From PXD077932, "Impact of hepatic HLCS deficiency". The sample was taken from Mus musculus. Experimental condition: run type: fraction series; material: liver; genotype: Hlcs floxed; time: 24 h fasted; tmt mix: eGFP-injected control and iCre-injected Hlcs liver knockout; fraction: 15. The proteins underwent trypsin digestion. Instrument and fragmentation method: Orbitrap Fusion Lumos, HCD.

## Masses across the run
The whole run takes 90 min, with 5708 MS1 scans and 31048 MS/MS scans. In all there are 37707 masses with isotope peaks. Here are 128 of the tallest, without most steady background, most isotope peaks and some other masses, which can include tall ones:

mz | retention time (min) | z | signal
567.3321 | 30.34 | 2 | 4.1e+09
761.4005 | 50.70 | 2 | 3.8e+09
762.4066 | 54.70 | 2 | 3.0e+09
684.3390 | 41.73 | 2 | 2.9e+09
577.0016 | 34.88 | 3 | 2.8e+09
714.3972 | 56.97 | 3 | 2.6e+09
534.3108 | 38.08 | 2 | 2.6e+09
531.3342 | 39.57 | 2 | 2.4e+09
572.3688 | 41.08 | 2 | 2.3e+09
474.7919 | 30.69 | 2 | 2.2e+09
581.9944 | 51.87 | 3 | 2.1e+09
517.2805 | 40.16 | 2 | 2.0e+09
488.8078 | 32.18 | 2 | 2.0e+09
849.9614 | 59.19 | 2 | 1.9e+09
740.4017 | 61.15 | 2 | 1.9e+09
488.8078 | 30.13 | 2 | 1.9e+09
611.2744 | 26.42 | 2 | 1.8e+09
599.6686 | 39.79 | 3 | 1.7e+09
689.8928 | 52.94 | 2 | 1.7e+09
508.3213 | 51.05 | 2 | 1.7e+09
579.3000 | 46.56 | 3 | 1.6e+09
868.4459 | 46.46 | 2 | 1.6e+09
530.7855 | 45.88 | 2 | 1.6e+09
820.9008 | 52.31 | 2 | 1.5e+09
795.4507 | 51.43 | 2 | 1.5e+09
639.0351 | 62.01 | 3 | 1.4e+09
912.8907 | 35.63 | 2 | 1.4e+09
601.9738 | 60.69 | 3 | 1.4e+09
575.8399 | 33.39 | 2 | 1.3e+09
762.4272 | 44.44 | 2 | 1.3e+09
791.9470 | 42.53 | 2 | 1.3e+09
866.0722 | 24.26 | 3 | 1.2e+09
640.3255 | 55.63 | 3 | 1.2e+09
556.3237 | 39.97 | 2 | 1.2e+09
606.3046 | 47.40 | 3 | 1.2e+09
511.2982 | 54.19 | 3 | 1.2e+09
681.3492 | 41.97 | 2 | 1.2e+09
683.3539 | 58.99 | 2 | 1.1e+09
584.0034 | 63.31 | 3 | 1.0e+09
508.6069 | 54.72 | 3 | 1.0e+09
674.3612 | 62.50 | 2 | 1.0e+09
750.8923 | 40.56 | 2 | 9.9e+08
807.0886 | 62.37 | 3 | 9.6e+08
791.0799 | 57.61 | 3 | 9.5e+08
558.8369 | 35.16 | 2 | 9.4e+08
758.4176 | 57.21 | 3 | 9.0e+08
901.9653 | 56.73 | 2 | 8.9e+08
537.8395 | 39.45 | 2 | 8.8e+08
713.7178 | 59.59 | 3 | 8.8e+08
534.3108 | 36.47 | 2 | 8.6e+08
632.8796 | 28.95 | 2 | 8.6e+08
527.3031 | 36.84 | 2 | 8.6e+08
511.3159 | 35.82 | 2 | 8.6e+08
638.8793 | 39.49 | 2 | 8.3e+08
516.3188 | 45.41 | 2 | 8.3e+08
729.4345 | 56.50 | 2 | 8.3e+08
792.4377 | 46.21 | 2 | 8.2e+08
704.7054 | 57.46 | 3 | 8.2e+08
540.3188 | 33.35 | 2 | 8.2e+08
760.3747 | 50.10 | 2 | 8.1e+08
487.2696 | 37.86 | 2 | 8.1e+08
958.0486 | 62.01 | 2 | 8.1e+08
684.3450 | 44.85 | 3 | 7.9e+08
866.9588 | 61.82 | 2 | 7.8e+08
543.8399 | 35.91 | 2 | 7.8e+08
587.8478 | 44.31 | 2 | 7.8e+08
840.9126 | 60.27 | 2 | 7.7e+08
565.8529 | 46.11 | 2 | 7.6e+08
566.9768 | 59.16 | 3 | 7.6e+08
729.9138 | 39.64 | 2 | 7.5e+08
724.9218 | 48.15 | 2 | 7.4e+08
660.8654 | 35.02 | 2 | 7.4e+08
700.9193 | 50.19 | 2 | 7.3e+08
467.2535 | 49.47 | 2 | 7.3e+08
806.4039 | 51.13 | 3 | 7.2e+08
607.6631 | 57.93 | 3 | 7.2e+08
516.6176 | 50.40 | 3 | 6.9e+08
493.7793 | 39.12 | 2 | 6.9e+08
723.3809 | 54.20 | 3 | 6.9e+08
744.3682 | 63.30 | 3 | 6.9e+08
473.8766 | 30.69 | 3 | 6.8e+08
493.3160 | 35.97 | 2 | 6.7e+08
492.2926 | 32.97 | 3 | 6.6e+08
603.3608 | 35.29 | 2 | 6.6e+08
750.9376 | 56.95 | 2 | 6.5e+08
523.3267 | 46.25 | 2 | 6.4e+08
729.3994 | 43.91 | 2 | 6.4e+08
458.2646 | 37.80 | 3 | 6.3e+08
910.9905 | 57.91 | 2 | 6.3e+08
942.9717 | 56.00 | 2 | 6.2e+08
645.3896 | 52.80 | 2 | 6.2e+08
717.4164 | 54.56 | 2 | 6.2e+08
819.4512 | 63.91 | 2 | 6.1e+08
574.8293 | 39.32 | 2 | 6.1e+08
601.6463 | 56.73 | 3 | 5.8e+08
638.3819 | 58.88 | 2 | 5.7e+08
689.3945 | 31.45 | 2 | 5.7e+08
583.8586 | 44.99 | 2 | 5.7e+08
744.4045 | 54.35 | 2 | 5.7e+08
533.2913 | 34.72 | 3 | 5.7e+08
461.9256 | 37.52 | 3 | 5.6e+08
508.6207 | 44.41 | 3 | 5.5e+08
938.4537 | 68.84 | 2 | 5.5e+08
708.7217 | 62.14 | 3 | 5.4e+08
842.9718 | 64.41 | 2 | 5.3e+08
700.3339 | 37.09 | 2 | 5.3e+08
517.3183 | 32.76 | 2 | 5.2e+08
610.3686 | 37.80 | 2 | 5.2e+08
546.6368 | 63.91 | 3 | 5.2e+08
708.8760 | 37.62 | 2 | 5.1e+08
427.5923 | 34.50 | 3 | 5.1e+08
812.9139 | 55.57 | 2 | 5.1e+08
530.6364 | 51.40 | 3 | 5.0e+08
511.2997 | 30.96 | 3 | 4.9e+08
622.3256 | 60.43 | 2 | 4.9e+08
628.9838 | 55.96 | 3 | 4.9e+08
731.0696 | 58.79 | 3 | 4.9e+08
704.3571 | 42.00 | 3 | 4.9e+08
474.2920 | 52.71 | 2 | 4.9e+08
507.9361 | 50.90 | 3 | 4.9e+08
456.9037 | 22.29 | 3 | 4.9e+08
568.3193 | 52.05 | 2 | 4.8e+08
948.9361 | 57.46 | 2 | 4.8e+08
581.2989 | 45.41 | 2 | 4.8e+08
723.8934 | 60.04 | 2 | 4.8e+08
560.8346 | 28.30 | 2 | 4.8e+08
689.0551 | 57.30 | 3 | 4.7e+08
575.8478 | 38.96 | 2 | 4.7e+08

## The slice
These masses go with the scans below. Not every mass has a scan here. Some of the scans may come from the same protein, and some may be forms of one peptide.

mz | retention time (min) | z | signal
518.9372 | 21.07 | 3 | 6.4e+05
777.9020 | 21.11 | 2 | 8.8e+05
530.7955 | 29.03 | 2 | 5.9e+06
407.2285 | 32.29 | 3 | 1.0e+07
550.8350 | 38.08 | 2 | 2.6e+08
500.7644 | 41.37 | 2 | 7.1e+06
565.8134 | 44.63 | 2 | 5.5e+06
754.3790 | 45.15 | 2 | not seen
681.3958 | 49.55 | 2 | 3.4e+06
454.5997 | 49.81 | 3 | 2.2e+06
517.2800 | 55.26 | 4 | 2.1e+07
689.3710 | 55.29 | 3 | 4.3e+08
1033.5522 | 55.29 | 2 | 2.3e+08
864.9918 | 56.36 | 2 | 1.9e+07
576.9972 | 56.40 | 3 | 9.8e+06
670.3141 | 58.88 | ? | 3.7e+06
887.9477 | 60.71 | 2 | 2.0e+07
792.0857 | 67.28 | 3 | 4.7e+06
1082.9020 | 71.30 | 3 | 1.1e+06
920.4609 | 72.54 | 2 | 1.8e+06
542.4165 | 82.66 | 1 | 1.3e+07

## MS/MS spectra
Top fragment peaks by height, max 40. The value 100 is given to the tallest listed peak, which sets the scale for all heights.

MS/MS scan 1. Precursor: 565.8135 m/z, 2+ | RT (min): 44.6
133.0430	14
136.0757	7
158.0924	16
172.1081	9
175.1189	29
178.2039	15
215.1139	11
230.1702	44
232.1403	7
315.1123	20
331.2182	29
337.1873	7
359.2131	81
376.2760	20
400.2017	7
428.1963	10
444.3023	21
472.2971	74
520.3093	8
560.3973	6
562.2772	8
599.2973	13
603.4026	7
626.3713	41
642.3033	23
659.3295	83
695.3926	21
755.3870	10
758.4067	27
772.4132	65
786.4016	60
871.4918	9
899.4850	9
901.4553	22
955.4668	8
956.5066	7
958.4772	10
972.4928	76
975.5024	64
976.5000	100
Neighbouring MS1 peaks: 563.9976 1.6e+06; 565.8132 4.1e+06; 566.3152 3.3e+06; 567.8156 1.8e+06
Ions assigned:
175.1189 → y1 +R
232.1403 → y2 +G
562.2772 → y5 +GC[+57.0215]L
659.3295 → y6 +P
772.4132 → y7 +L
359.2131 → b1 +[+229.1629]-E
472.2971 → b2 +L
626.3713 → b4 +PG
786.4016 → b5 +C[+57.0215]
899.4850 → b6 +L
956.5066 → b7 +G
158.0924 → y1-NH3
215.1139 → y2-NH3
642.3033 → y6-NH3
755.3870 → y7-NH3
331.2182 → a1
444.3023 → a2
758.4067 → a5
871.4918 → a6
315.1123 → PGC[+57.0215] internal
428.1963 → LPGC[+57.0215] internal
133.0430 → C(cam) immonium
230.1702 → intact tag
Best match: [+229.1629]-ELPGC[+57.0215]LGR
Confidence: almost certain, 99%
Source protein: N-acylglucosamine 2-epimerase (Renbp, A0A8Z1SL50)

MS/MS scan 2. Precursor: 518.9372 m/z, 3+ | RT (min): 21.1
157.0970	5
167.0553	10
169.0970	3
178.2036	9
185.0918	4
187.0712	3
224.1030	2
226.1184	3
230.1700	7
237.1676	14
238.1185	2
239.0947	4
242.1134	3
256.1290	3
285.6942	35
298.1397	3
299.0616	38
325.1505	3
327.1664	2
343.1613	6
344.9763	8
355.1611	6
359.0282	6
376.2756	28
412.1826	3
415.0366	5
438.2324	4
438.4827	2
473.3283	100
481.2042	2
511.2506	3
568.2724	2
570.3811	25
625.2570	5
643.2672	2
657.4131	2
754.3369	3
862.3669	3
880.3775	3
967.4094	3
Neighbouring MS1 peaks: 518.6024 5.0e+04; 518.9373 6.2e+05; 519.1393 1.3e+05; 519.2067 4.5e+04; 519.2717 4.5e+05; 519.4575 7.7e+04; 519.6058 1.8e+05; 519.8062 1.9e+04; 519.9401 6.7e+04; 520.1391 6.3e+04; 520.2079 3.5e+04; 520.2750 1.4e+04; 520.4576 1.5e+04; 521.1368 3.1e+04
Ions assigned:
376.2756 → y1 +K[+229.1629]
473.3283 → y2 +P
237.1676 → y2 2+
570.3811 → y3 +P
285.6942 → y3 2+
657.4131 → y4 +S
185.0918 → b2 +SP
242.1134 → b3 +G
343.1613 → b4 +T
511.2506 → b6 +PA
568.2724 → b7 +G
754.3369 → b9 +EG
224.1030 → b3-H2O
325.1505 → b4-H2O
880.3775 → b11-H2O
967.4094 → b12-H2O
157.0970 → a2
169.0970 → PA internal
187.0712 → GE internal
226.1184 → PAG internal
238.1185 → PGT-H2O internal
256.1290 → PGT internal
327.1664 → GTPA internal
355.1611 → PAGE internal
412.1826 → PAGEG internal
230.1700 → intact tag
Best match: SPGTPAGEGSGSPPK[+229.1629]
Confidence: almost certain, 99%
Source protein: Alpha-adducin (Add1, Q9QYC0)

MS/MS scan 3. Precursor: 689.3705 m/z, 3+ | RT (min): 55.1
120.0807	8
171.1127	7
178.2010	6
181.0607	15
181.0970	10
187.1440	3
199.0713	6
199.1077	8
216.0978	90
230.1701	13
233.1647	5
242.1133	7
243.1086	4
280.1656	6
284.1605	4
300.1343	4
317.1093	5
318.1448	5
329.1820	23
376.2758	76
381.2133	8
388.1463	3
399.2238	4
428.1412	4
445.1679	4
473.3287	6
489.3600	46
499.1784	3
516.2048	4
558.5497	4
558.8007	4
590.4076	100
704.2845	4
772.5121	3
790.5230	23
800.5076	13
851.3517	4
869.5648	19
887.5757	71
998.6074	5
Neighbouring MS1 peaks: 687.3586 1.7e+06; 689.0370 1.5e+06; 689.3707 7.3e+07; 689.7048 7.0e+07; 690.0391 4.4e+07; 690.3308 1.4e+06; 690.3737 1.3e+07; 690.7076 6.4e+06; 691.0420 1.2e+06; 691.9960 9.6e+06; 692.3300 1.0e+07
Ions assigned:
376.2758 → y1 +K[+229.1629]
489.3600 → y2 +I
590.4076 → y3 +T
790.5230 → y5 +TV
887.5757 → y6 +P
216.0978 → b2 +SQ
329.1820 → b3 +I
772.5121 → y5-H2O
869.5648 → y6-H2O
998.6074 → y7-NH3
199.0713 → b2-NH3
171.1127 → PT-CO internal
181.0970 → PT-H2O internal
199.1077 → PT internal
243.1086 → NQ internal
317.1093 → SDN internal
388.1463 → ASDN internal
399.2238 → PTVT internal
445.1679 → SDNQ internal
120.0807 → F immonium
230.1701 → intact tag
Best match: SQIFSTASDNQPTVTIK[+229.1629]
Confidence: highly likely, 90%
Source protein: Endoplasmic reticulum chaperone BiP (Hspa5, P20029)

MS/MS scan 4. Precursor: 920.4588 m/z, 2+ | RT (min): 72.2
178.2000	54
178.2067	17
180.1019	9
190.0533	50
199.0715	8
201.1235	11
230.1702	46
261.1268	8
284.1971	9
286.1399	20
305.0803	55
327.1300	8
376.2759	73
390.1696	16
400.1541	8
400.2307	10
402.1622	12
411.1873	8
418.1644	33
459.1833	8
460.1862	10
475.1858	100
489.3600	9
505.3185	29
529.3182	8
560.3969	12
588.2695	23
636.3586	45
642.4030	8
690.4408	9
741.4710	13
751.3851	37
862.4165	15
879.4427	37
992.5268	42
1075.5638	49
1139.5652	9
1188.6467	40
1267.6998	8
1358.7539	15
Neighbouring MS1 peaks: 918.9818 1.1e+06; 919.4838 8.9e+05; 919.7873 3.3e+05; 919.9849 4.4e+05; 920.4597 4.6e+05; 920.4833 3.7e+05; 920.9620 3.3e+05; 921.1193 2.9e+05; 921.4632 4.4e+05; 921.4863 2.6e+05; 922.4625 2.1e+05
Ions assigned:
376.2759 → y1 +K[+229.1629]
505.3185 → y2 +E
636.3586 → y3 +M
751.3851 → y4 +D
879.4427 → y5 +Q
992.5268 → y6 +L
1139.5652 → y7 +M[+15.9949]
190.0533 → b1 +[+42.0106]-M[+15.9949]
305.0803 → b2 +D
418.1644 → b3 +L
475.1858 → b4 +G
588.2695 → b5 +L
862.4165 → y5-NH3
1075.5638 → y7-CH4SO
1188.6467 → y8-CH4SO
1358.7539 → y10-CH4SO
400.1541 → b3-H2O
411.1873 → b4-CH4SO
390.1696 → a3
261.1268 → LM[+15.9949] internal
284.1971 → LGL internal
286.1399 → DLG internal
230.1702 → intact tag
Best match: [+42.0106]-M[+15.9949]DLGLLM[+15.9949]LQDMEK[+229.1629]
Confidence: almost certain, 99%
Source protein: N-acylglucosamine 2-epimerase (Renbp, A0A8Z1SL50)

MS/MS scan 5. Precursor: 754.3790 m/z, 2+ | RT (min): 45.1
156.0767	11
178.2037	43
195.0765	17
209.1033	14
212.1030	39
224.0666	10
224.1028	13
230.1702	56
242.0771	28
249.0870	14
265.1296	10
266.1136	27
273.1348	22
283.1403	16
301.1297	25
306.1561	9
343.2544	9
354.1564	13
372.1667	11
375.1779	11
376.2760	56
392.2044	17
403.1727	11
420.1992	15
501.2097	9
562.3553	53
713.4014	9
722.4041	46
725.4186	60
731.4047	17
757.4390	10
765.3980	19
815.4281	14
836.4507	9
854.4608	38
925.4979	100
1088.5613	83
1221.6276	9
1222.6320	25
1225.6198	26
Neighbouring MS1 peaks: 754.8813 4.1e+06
Ions assigned:
376.2760 → y1 +K[+229.1629]
562.3553 → y2 +W
725.4186 → y3 +Y
854.4608 → y4 +E
925.4979 → y5 +A
1088.5613 → y6 +Y
1225.6198 → y7 +H
212.1030 → b2 +NP
283.1403 → b3 +A
420.1992 → b4 +H
836.4507 → y4-H2O
195.0765 → b2-NH3
265.1296 → b3-H2O
266.1136 → b3-NH3
403.1727 → b4-NH3
392.2044 → a4
209.1033 → AH internal
273.1348 → HY-CO internal
301.1297 → HY internal
306.1561 → PAH internal
372.1667 → AHY internal
501.2097 → HYAE internal
230.1702 → intact tag
Best match: NPAHYAEYWK[+229.1629]
Confidence: almost certain, 99%
Source protein: Enoyl-CoA delta isomerase 1, mitochondrial (Eci1, P42125)

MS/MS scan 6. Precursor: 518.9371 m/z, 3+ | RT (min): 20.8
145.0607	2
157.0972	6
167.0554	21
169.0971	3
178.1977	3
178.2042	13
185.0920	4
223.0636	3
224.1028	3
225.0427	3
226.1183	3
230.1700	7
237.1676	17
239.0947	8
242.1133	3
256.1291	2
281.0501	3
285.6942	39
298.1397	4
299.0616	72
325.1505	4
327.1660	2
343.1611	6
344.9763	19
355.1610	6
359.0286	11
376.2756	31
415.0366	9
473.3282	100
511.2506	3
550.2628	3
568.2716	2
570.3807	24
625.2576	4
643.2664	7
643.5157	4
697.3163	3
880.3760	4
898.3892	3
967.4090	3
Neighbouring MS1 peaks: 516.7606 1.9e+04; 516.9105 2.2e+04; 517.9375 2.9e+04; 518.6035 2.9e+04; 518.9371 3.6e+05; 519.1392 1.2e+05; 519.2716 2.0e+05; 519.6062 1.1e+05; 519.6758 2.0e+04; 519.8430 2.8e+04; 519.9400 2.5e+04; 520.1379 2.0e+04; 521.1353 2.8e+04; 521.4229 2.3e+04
Same precursor as scan 2 and at about the same time. Shared peaks include that scan's b4, b6, b7, y1, y2, y2 2+, y3 and y3 2+.
Ions assigned:
376.2756 → y1 +K[+229.1629]
473.3282 → y2 +P
237.1676 → y2 2+
570.3807 → y3 +P
285.6942 → y3 2+
185.0920 → b2 +SP
242.1133 → b3 +G
343.1611 → b4 +T
511.2506 → b6 +PA
568.2716 → b7 +G
697.3163 → b8 +E
898.3892 → b11 +GSG
224.1028 → b3-H2O
325.1505 → b4-H2O
550.2628 → b7-H2O
880.3760 → b11-H2O
967.4090 → b12-H2O
157.0972 → a2
145.0607 → GS internal
169.0971 → PA internal
226.1183 → PAG internal
256.1291 → PGT internal
327.1660 → GTPA internal
355.1610 → PAGE internal
230.1700 → intact tag
Best match: SPGTPAGEGSGSPPK[+229.1629]
Confidence: almost certain, 99%
Source protein: Alpha-adducin (Add1, Q9QYC0)

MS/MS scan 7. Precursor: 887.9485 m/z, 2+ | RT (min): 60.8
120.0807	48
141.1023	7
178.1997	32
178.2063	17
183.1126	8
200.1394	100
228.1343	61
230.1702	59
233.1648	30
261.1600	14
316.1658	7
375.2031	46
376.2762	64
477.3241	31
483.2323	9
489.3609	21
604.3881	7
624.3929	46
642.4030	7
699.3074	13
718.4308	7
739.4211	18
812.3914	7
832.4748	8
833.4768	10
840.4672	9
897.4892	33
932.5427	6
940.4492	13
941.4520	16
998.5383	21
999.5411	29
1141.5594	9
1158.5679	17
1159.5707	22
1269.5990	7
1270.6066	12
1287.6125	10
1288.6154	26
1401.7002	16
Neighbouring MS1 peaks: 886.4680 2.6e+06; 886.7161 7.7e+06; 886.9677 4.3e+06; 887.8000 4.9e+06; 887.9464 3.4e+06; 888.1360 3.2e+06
Ions assigned:
376.2762 → y1 +K[+229.1629]
477.3241 → y2 +T
624.3929 → y3 +F
739.4211 → y4 +D
840.4672 → y5 +T
897.4892 → y6 +G
998.5383 → y7 +T
1158.5679 → y8 +C[+57.0215]
1287.6125 → y9 +E
228.1343 → b2 +NI
375.2031 → b3 +F
1269.5990 → y9-H2O
200.1394 → a2
233.1648 → IF-CO internal
261.1600 → IF internal
120.0807 → F immonium
230.1702 → intact tag
1159.5707 → y8 13C
Best match: NIFIEC[+57.0215]TGTDFTK[+229.1629]
Confidence: almost certain, 99%
Source protein: Phenylalanine--tRNA ligase beta subunit (Farsb, Q9WUA2)

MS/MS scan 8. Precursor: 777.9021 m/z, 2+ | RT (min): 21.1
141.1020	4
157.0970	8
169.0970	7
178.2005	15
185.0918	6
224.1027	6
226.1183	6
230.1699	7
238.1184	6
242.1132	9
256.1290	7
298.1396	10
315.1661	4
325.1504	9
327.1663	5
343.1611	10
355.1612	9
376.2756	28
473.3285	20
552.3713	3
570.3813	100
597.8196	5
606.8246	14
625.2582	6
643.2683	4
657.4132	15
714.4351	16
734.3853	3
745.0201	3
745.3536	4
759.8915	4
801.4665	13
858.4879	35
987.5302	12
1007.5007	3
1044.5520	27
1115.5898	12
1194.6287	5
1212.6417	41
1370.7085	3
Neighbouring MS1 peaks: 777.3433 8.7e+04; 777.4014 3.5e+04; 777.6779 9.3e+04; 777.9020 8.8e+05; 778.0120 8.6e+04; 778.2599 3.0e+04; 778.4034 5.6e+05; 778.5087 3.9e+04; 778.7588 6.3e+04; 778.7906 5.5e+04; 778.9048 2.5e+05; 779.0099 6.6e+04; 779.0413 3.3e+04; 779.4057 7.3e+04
The same neutral mass as scan 2, at another charge and at about the same time. Shared peaks include that scan's b2, b3, b4, y1, y2, y3 and y4.
Ions assigned:
376.2756 → y1 +K[+229.1629]
473.3285 → y2 +P
570.3813 → y3 +P
657.4132 → y4 +S
714.4351 → y5 +G
801.4665 → y6 +S
858.4879 → y7 +G
987.5302 → y8 +E
1044.5520 → y9 +G
1115.5898 → y10 +A
1212.6417 → y11 +P
606.8246 → y11 2+
1370.7085 → y13 +GT
734.3853 → y14 2+ +P
185.0918 → b2 +SP
242.1132 → b3 +G
343.1611 → b4 +T
552.3713 → y3-H2O
1194.6287 → y11-H2O
597.8196 → y11-H2O 2+
224.1027 → b3-H2O
325.1504 → b4-H2O
157.0970 → a2
315.1661 → a4
141.1020 → PA-CO internal
169.0970 → PA internal
226.1183 → PAG internal
238.1184 → PGT-H2O internal
256.1290 → PGT internal
327.1663 → GTPA internal
355.1612 → PAGE internal
230.1699 → intact tag
Best match: SPGTPAGEGSGSPPK[+229.1629]
Confidence: almost certain, 99%
Source protein: Alpha-adducin (Add1, Q9QYC0)

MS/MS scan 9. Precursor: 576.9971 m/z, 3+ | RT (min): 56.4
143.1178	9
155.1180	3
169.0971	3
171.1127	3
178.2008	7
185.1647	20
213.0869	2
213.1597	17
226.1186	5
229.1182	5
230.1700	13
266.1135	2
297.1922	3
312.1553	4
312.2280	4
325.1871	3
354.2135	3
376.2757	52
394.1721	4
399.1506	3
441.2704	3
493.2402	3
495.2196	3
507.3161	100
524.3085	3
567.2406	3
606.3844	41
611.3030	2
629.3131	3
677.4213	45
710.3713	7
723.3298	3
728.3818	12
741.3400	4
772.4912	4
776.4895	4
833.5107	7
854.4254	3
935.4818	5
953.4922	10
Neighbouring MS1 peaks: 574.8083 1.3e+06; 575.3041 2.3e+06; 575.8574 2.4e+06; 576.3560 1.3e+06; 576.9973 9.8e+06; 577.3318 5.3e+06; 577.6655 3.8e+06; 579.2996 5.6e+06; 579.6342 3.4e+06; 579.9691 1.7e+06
Ions assigned:
376.2757 → y1 +K[+229.1629]
507.3161 → y2 +M
606.3844 → y3 +V
677.4213 → y4 +A
776.4895 → y5 +V
833.5107 → y6 +G
213.1597 → b2 +VL
312.2280 → b3 +V
441.2704 → b4 +E
728.3818 → b7 +TEG
953.4922 → b10 +PAG
524.3085 → b5-H2O
710.3713 → b7-H2O
935.4818 → b10-H2O
185.1647 → a2
143.1178 → VA-CO internal
169.0971 → PA internal
171.1127 → VA internal
226.1186 → GPA internal
229.1182 → VE internal
325.1871 → PAGV internal
230.1700 → intact tag
Best match: VLVETEGPAGVAVMK[+229.1629]
Confidence: almost certain, 99%
Source protein: Enoyl-CoA delta isomerase 1, mitochondrial (Eci1, P42125)

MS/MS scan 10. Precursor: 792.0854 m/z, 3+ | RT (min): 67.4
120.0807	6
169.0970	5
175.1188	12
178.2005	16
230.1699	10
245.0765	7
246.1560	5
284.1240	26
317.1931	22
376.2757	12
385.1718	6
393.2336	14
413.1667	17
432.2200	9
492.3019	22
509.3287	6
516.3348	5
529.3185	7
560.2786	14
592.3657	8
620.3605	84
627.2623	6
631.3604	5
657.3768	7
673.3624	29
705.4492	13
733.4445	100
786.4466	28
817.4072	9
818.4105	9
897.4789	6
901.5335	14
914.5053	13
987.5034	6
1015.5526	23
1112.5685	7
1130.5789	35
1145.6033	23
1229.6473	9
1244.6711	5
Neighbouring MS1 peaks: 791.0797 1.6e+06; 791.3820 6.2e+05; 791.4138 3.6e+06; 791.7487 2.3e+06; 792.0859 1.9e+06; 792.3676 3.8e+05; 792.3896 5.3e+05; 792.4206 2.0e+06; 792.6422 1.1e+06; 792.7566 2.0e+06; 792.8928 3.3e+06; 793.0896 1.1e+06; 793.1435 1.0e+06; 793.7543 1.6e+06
Ions assigned:
175.1188 → y1 +R
246.1560 → y2 +A
317.1931 → y3 +A
432.2200 → y4 +D
560.2786 → y5 +Q
673.3624 → y6 +L
786.4466 → y7 +L
914.5053 → y8 +Q
1015.5526 → y9 +T
1130.5789 → y10 +D
1229.6473 → y11 +V
393.2336 → b1 +[+229.1629]-Y
492.3019 → b2 +V
620.3605 → b3 +Q
733.4445 → b4 +L
901.5335 → b6 +PA
1145.6033 → b8 +DE
1244.6711 → b9 +V
897.4789 → y8-NH3
1112.5685 → y10-H2O
592.3657 → a3
705.4492 → a4
169.0970 → PA internal
245.0765 → DE internal
284.1240 → PAD internal
413.1667 → PADE internal
627.2623 → PADEVD internal
230.1699 → intact tag
Best match: [+229.1629]-YVQLPADEVDTQLLQDAAR
Confidence: almost certain, 99%
Source protein: U6 snRNA-associated Sm-like protein LSm2 (Lsm2, O35900)

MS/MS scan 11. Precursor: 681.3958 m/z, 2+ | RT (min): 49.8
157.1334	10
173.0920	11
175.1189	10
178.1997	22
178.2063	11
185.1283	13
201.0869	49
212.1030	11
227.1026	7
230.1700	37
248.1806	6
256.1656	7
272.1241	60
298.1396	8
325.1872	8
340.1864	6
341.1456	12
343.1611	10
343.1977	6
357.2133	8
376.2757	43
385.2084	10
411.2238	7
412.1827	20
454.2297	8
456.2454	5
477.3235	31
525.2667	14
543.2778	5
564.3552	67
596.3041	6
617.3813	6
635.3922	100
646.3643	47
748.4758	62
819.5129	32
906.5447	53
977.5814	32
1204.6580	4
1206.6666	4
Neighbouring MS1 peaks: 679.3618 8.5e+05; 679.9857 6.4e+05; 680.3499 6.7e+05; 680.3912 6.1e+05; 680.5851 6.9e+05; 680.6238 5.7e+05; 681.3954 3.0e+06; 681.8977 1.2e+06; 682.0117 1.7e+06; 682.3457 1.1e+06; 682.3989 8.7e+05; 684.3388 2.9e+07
Ions assigned:
376.2757 → y1 +K[+229.1629]
477.3235 → y2 +T
564.3552 → y3 +S
635.3922 → y4 +A
748.4758 → y5 +I
819.5129 → y6 +A
906.5447 → y7 +S
977.5814 → y8 +A
201.0869 → b2 +AE
272.1241 → b3 +A
385.2084 → b4 +L
456.2454 → b5 +A
543.2778 → b6 +S
617.3813 → y4-H2O
525.2667 → b6-H2O
596.3041 → b7-H2O
173.0920 → a2
357.2133 → a4
157.1334 → AL-CO internal
185.1283 → AL internal
256.1656 → ALA internal
343.1977 → ALAS internal
230.1700 → intact tag
Best match: AEALASAIASTK[+229.1629]
Confidence: almost certain, 99%
Source protein: Armadillo repeat-containing protein 1 (Armc1, Q9D7A8)

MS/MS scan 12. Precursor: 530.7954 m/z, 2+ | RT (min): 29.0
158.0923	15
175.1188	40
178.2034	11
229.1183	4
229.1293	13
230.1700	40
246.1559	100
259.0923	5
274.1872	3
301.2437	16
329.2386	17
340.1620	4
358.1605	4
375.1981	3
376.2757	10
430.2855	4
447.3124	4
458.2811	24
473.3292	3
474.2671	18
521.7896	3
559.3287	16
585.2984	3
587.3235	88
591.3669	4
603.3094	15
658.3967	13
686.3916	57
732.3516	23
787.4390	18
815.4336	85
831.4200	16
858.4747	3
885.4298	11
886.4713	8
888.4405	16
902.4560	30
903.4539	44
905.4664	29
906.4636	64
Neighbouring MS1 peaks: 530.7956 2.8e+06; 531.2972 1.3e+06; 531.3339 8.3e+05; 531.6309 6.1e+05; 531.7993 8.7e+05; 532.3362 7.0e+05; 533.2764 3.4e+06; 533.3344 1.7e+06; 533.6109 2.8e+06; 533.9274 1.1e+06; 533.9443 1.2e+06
Ions assigned:
175.1188 → y1 +R
246.1559 → y2 +A
375.1981 → y3 +E
474.2671 → y4 +V
603.3094 → y5 +E
732.3516 → y6 +E
329.2386 → b1 +[+229.1629]-V
458.2811 → b2 +E
587.3235 → b3 +E
686.3916 → b4 +V
815.4336 → b5 +E
886.4713 → b6 +A
158.0923 → y1-NH3
229.1293 → y2-NH3
585.2984 → y5-H2O
301.2437 → a1
430.2855 → a2
559.3287 → a3
658.3967 → a4
787.4390 → a5
858.4747 → a6
521.7896 → prec-H2O 2+
229.1183 → EV internal
259.0923 → EE internal
358.1605 → EEV internal
230.1700 → intact tag
Best match: [+229.1629]-VEEVEAR
Confidence: almost certain, 99%
Source protein: 5'-AMP-activated protein kinase catalytic subunit alpha-2 (Prkaa2, Q8BRK8)

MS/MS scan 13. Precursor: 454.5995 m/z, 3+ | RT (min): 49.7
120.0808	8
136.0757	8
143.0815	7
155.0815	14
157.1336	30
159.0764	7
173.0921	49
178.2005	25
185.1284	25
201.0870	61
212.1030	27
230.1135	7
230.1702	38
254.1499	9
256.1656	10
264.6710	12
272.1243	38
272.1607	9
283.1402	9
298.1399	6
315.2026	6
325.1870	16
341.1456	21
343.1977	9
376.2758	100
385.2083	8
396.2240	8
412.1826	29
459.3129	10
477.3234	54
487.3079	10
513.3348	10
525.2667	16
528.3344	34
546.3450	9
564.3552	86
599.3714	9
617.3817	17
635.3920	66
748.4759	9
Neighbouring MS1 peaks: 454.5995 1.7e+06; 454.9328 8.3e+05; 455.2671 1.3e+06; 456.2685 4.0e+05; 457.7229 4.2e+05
Same neutral mass as scan 11, at another charge and at about the same time. The peaks in common include scan 11's b2, b3, b4, y1, y2, y3, y4 and y5.
Ions assigned:
376.2758 → y1 +K[+229.1629]
477.3234 → y2 +T
564.3552 → y3 +S
635.3920 → y4 +A
748.4759 → y5 +I
201.0870 → b2 +AE
272.1243 → b3 +A
385.2083 → b4 +L
459.3129 → y2-H2O
546.3450 → y3-H2O
617.3817 → y4-H2O
525.2667 → b6-H2O
173.0921 → a2
157.1336 → AL-CO internal
159.0764 → AS internal
185.1284 → AL internal
212.1030 → ASA-H2O internal
230.1135 → ASA internal
254.1499 → LAS-H2O internal
256.1656 → ALA internal
272.1607 → LAS internal
343.1977 → ALAS internal
230.1702 → intact tag
Best match: AEALASAIASTK[+229.1629]
Confidence: almost certain, 99%
Source protein: Armadillo repeat-containing protein 1 (Armc1, Q9D7A8)

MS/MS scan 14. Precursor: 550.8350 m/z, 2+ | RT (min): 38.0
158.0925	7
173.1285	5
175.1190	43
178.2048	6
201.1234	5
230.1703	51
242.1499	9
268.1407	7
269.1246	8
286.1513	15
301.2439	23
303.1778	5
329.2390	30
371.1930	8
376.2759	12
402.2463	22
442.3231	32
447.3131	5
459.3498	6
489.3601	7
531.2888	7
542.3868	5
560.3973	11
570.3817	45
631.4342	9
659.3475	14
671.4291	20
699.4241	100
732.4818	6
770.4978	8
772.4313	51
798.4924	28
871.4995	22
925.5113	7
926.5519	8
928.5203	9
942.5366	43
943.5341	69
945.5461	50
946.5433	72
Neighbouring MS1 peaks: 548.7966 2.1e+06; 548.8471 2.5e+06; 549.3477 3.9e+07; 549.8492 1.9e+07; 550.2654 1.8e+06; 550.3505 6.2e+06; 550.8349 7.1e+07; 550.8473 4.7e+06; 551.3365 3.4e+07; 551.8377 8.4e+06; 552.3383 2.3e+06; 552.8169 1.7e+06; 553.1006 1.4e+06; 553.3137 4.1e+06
Ions assigned:
175.1190 → y1 +R
303.1778 → y2 +Q
402.2463 → y3 +V
531.2888 → y4 +E
659.3475 → y5 +Q
772.4313 → y6 +L
329.2390 → b1 +[+229.1629]-V
442.3231 → b2 +L
570.3817 → b3 +Q
699.4241 → b4 +E
798.4924 → b5 +V
926.5519 → b6 +Q
158.0925 → y1-NH3
286.1513 → y2-NH3
301.2439 → a1
542.3868 → a3
671.4291 → a4
770.4978 → a5
242.1499 → LQ internal
371.1930 → LQE internal
230.1703 → intact tag
Best match: [+229.1629]-VLQEVQR
Confidence: almost certain, 99%
Source protein: Thiol S-methyltransferase TMT1B (Tmt1b, Q9DD20)

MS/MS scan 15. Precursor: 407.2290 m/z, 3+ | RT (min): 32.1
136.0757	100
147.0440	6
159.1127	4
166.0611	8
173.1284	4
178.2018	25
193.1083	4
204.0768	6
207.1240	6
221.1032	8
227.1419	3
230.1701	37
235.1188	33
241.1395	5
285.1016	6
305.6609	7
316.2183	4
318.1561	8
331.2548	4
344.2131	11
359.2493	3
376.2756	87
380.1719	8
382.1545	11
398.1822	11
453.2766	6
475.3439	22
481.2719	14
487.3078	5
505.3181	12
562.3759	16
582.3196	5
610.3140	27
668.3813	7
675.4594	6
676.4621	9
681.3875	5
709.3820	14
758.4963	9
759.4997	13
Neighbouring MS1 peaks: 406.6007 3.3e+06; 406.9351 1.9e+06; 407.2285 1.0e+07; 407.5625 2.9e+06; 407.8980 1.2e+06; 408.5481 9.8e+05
Ions assigned:
376.2756 → y1 +K[+229.1629]
475.3439 → y2 +V
562.3759 → y3 +S
675.4594 → y4 +L
398.1822 → b3 +YPH
359.2493 → y1-NH3
758.4963 → y5-CH4SO
380.1719 → b3-H2O
207.1240 → PH-CO internal
235.1188 → PH internal
285.1016 → HM[+15.9949] internal
382.1545 → PHM[+15.9949] internal
136.0757 → Y immonium
230.1701 → intact tag
Best match: YPHM[+15.9949]LSVK[+229.1629]
Confidence: almost certain, 99%
Source protein: U6 snRNA-associated Sm-like protein LSm2 (Lsm2, O35900)

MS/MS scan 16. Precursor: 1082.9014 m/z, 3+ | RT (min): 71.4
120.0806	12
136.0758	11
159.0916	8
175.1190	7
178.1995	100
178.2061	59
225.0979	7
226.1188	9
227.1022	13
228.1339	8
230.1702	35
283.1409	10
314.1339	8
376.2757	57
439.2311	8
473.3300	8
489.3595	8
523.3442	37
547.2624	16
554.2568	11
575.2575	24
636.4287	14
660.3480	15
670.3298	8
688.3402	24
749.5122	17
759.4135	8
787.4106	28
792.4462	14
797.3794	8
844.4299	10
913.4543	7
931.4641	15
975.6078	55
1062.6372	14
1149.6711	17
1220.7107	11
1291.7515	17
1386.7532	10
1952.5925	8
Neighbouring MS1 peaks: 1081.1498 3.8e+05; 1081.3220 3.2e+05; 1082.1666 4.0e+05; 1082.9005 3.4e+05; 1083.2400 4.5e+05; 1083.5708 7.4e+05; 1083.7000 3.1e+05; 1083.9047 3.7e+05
Ions assigned: -
Best match: unknown

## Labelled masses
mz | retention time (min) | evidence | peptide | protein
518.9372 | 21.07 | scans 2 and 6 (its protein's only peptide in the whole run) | SPGTPAGEGSGSPPK[+229.1629] | Add1 (rests on one peptide)
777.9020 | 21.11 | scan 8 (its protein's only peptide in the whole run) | SPGTPAGEGSGSPPK[+229.1629] | Add1 (rests on one peptide)
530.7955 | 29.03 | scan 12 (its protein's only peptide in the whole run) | [+229.1629]-VEEVEAR | Prkaa2 (rests on one peptide)
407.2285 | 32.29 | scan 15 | YPHM[+15.9949]LSVK[+229.1629] | Lsm2
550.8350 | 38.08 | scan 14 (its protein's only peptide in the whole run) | [+229.1629]-VLQEVQR | Tmt1b (rests on one peptide)
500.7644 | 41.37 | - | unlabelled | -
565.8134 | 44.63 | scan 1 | [+229.1629]-ELPGC[+57.0215]LGR | Renbp
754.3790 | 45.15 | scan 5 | NPAHYAEYWK[+229.1629] | Eci1
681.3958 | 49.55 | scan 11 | AEALASAIASTK[+229.1629] | Armc1
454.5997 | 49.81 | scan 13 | AEALASAIASTK[+229.1629] | Armc1
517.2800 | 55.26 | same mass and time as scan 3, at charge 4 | SQIFSTASDNQPTVTIK[+229.1629] | Hspa5
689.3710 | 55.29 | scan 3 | SQIFSTASDNQPTVTIK[+229.1629] | Hspa5
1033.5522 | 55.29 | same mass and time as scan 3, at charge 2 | SQIFSTASDNQPTVTIK[+229.1629] | Hspa5
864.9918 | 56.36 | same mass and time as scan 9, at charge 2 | VLVETEGPAGVAVMK[+229.1629] | Eci1
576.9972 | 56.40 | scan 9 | VLVETEGPAGVAVMK[+229.1629] | Eci1
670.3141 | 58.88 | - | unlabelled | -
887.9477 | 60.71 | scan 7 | NIFIEC[+57.0215]TGTDFTK[+229.1629] | Farsb
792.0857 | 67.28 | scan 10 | [+229.1629]-YVQLPADEVDTQLLQDAAR | Lsm2
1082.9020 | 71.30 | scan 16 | unlabelled | -
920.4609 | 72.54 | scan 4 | [+42.0106]-M[+15.9949]DLGLLM[+15.9949]LQDMEK[+229.1629] | Renbp
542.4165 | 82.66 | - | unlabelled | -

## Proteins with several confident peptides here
- Scans 1 and 4: 2 peptides of N-acylglucosamine 2-epimerase (Renbp, A0A8Z1SL50). These scans cover residues 2-14 and 246-253 of its 430 residues.
- Scans 5 and 9: 2 peptides of Enoyl-CoA delta isomerase 1, mitochondrial (Eci1, P42125). These scans cover residues 34-48 and 104-113 of its 289 residues.
- Scans 10 and 15: 2 peptides of U6 snRNA-associated Sm-like protein LSm2 (Lsm2, O35900). These scans cover residues 51-58 and 69-87 of its 95 residues.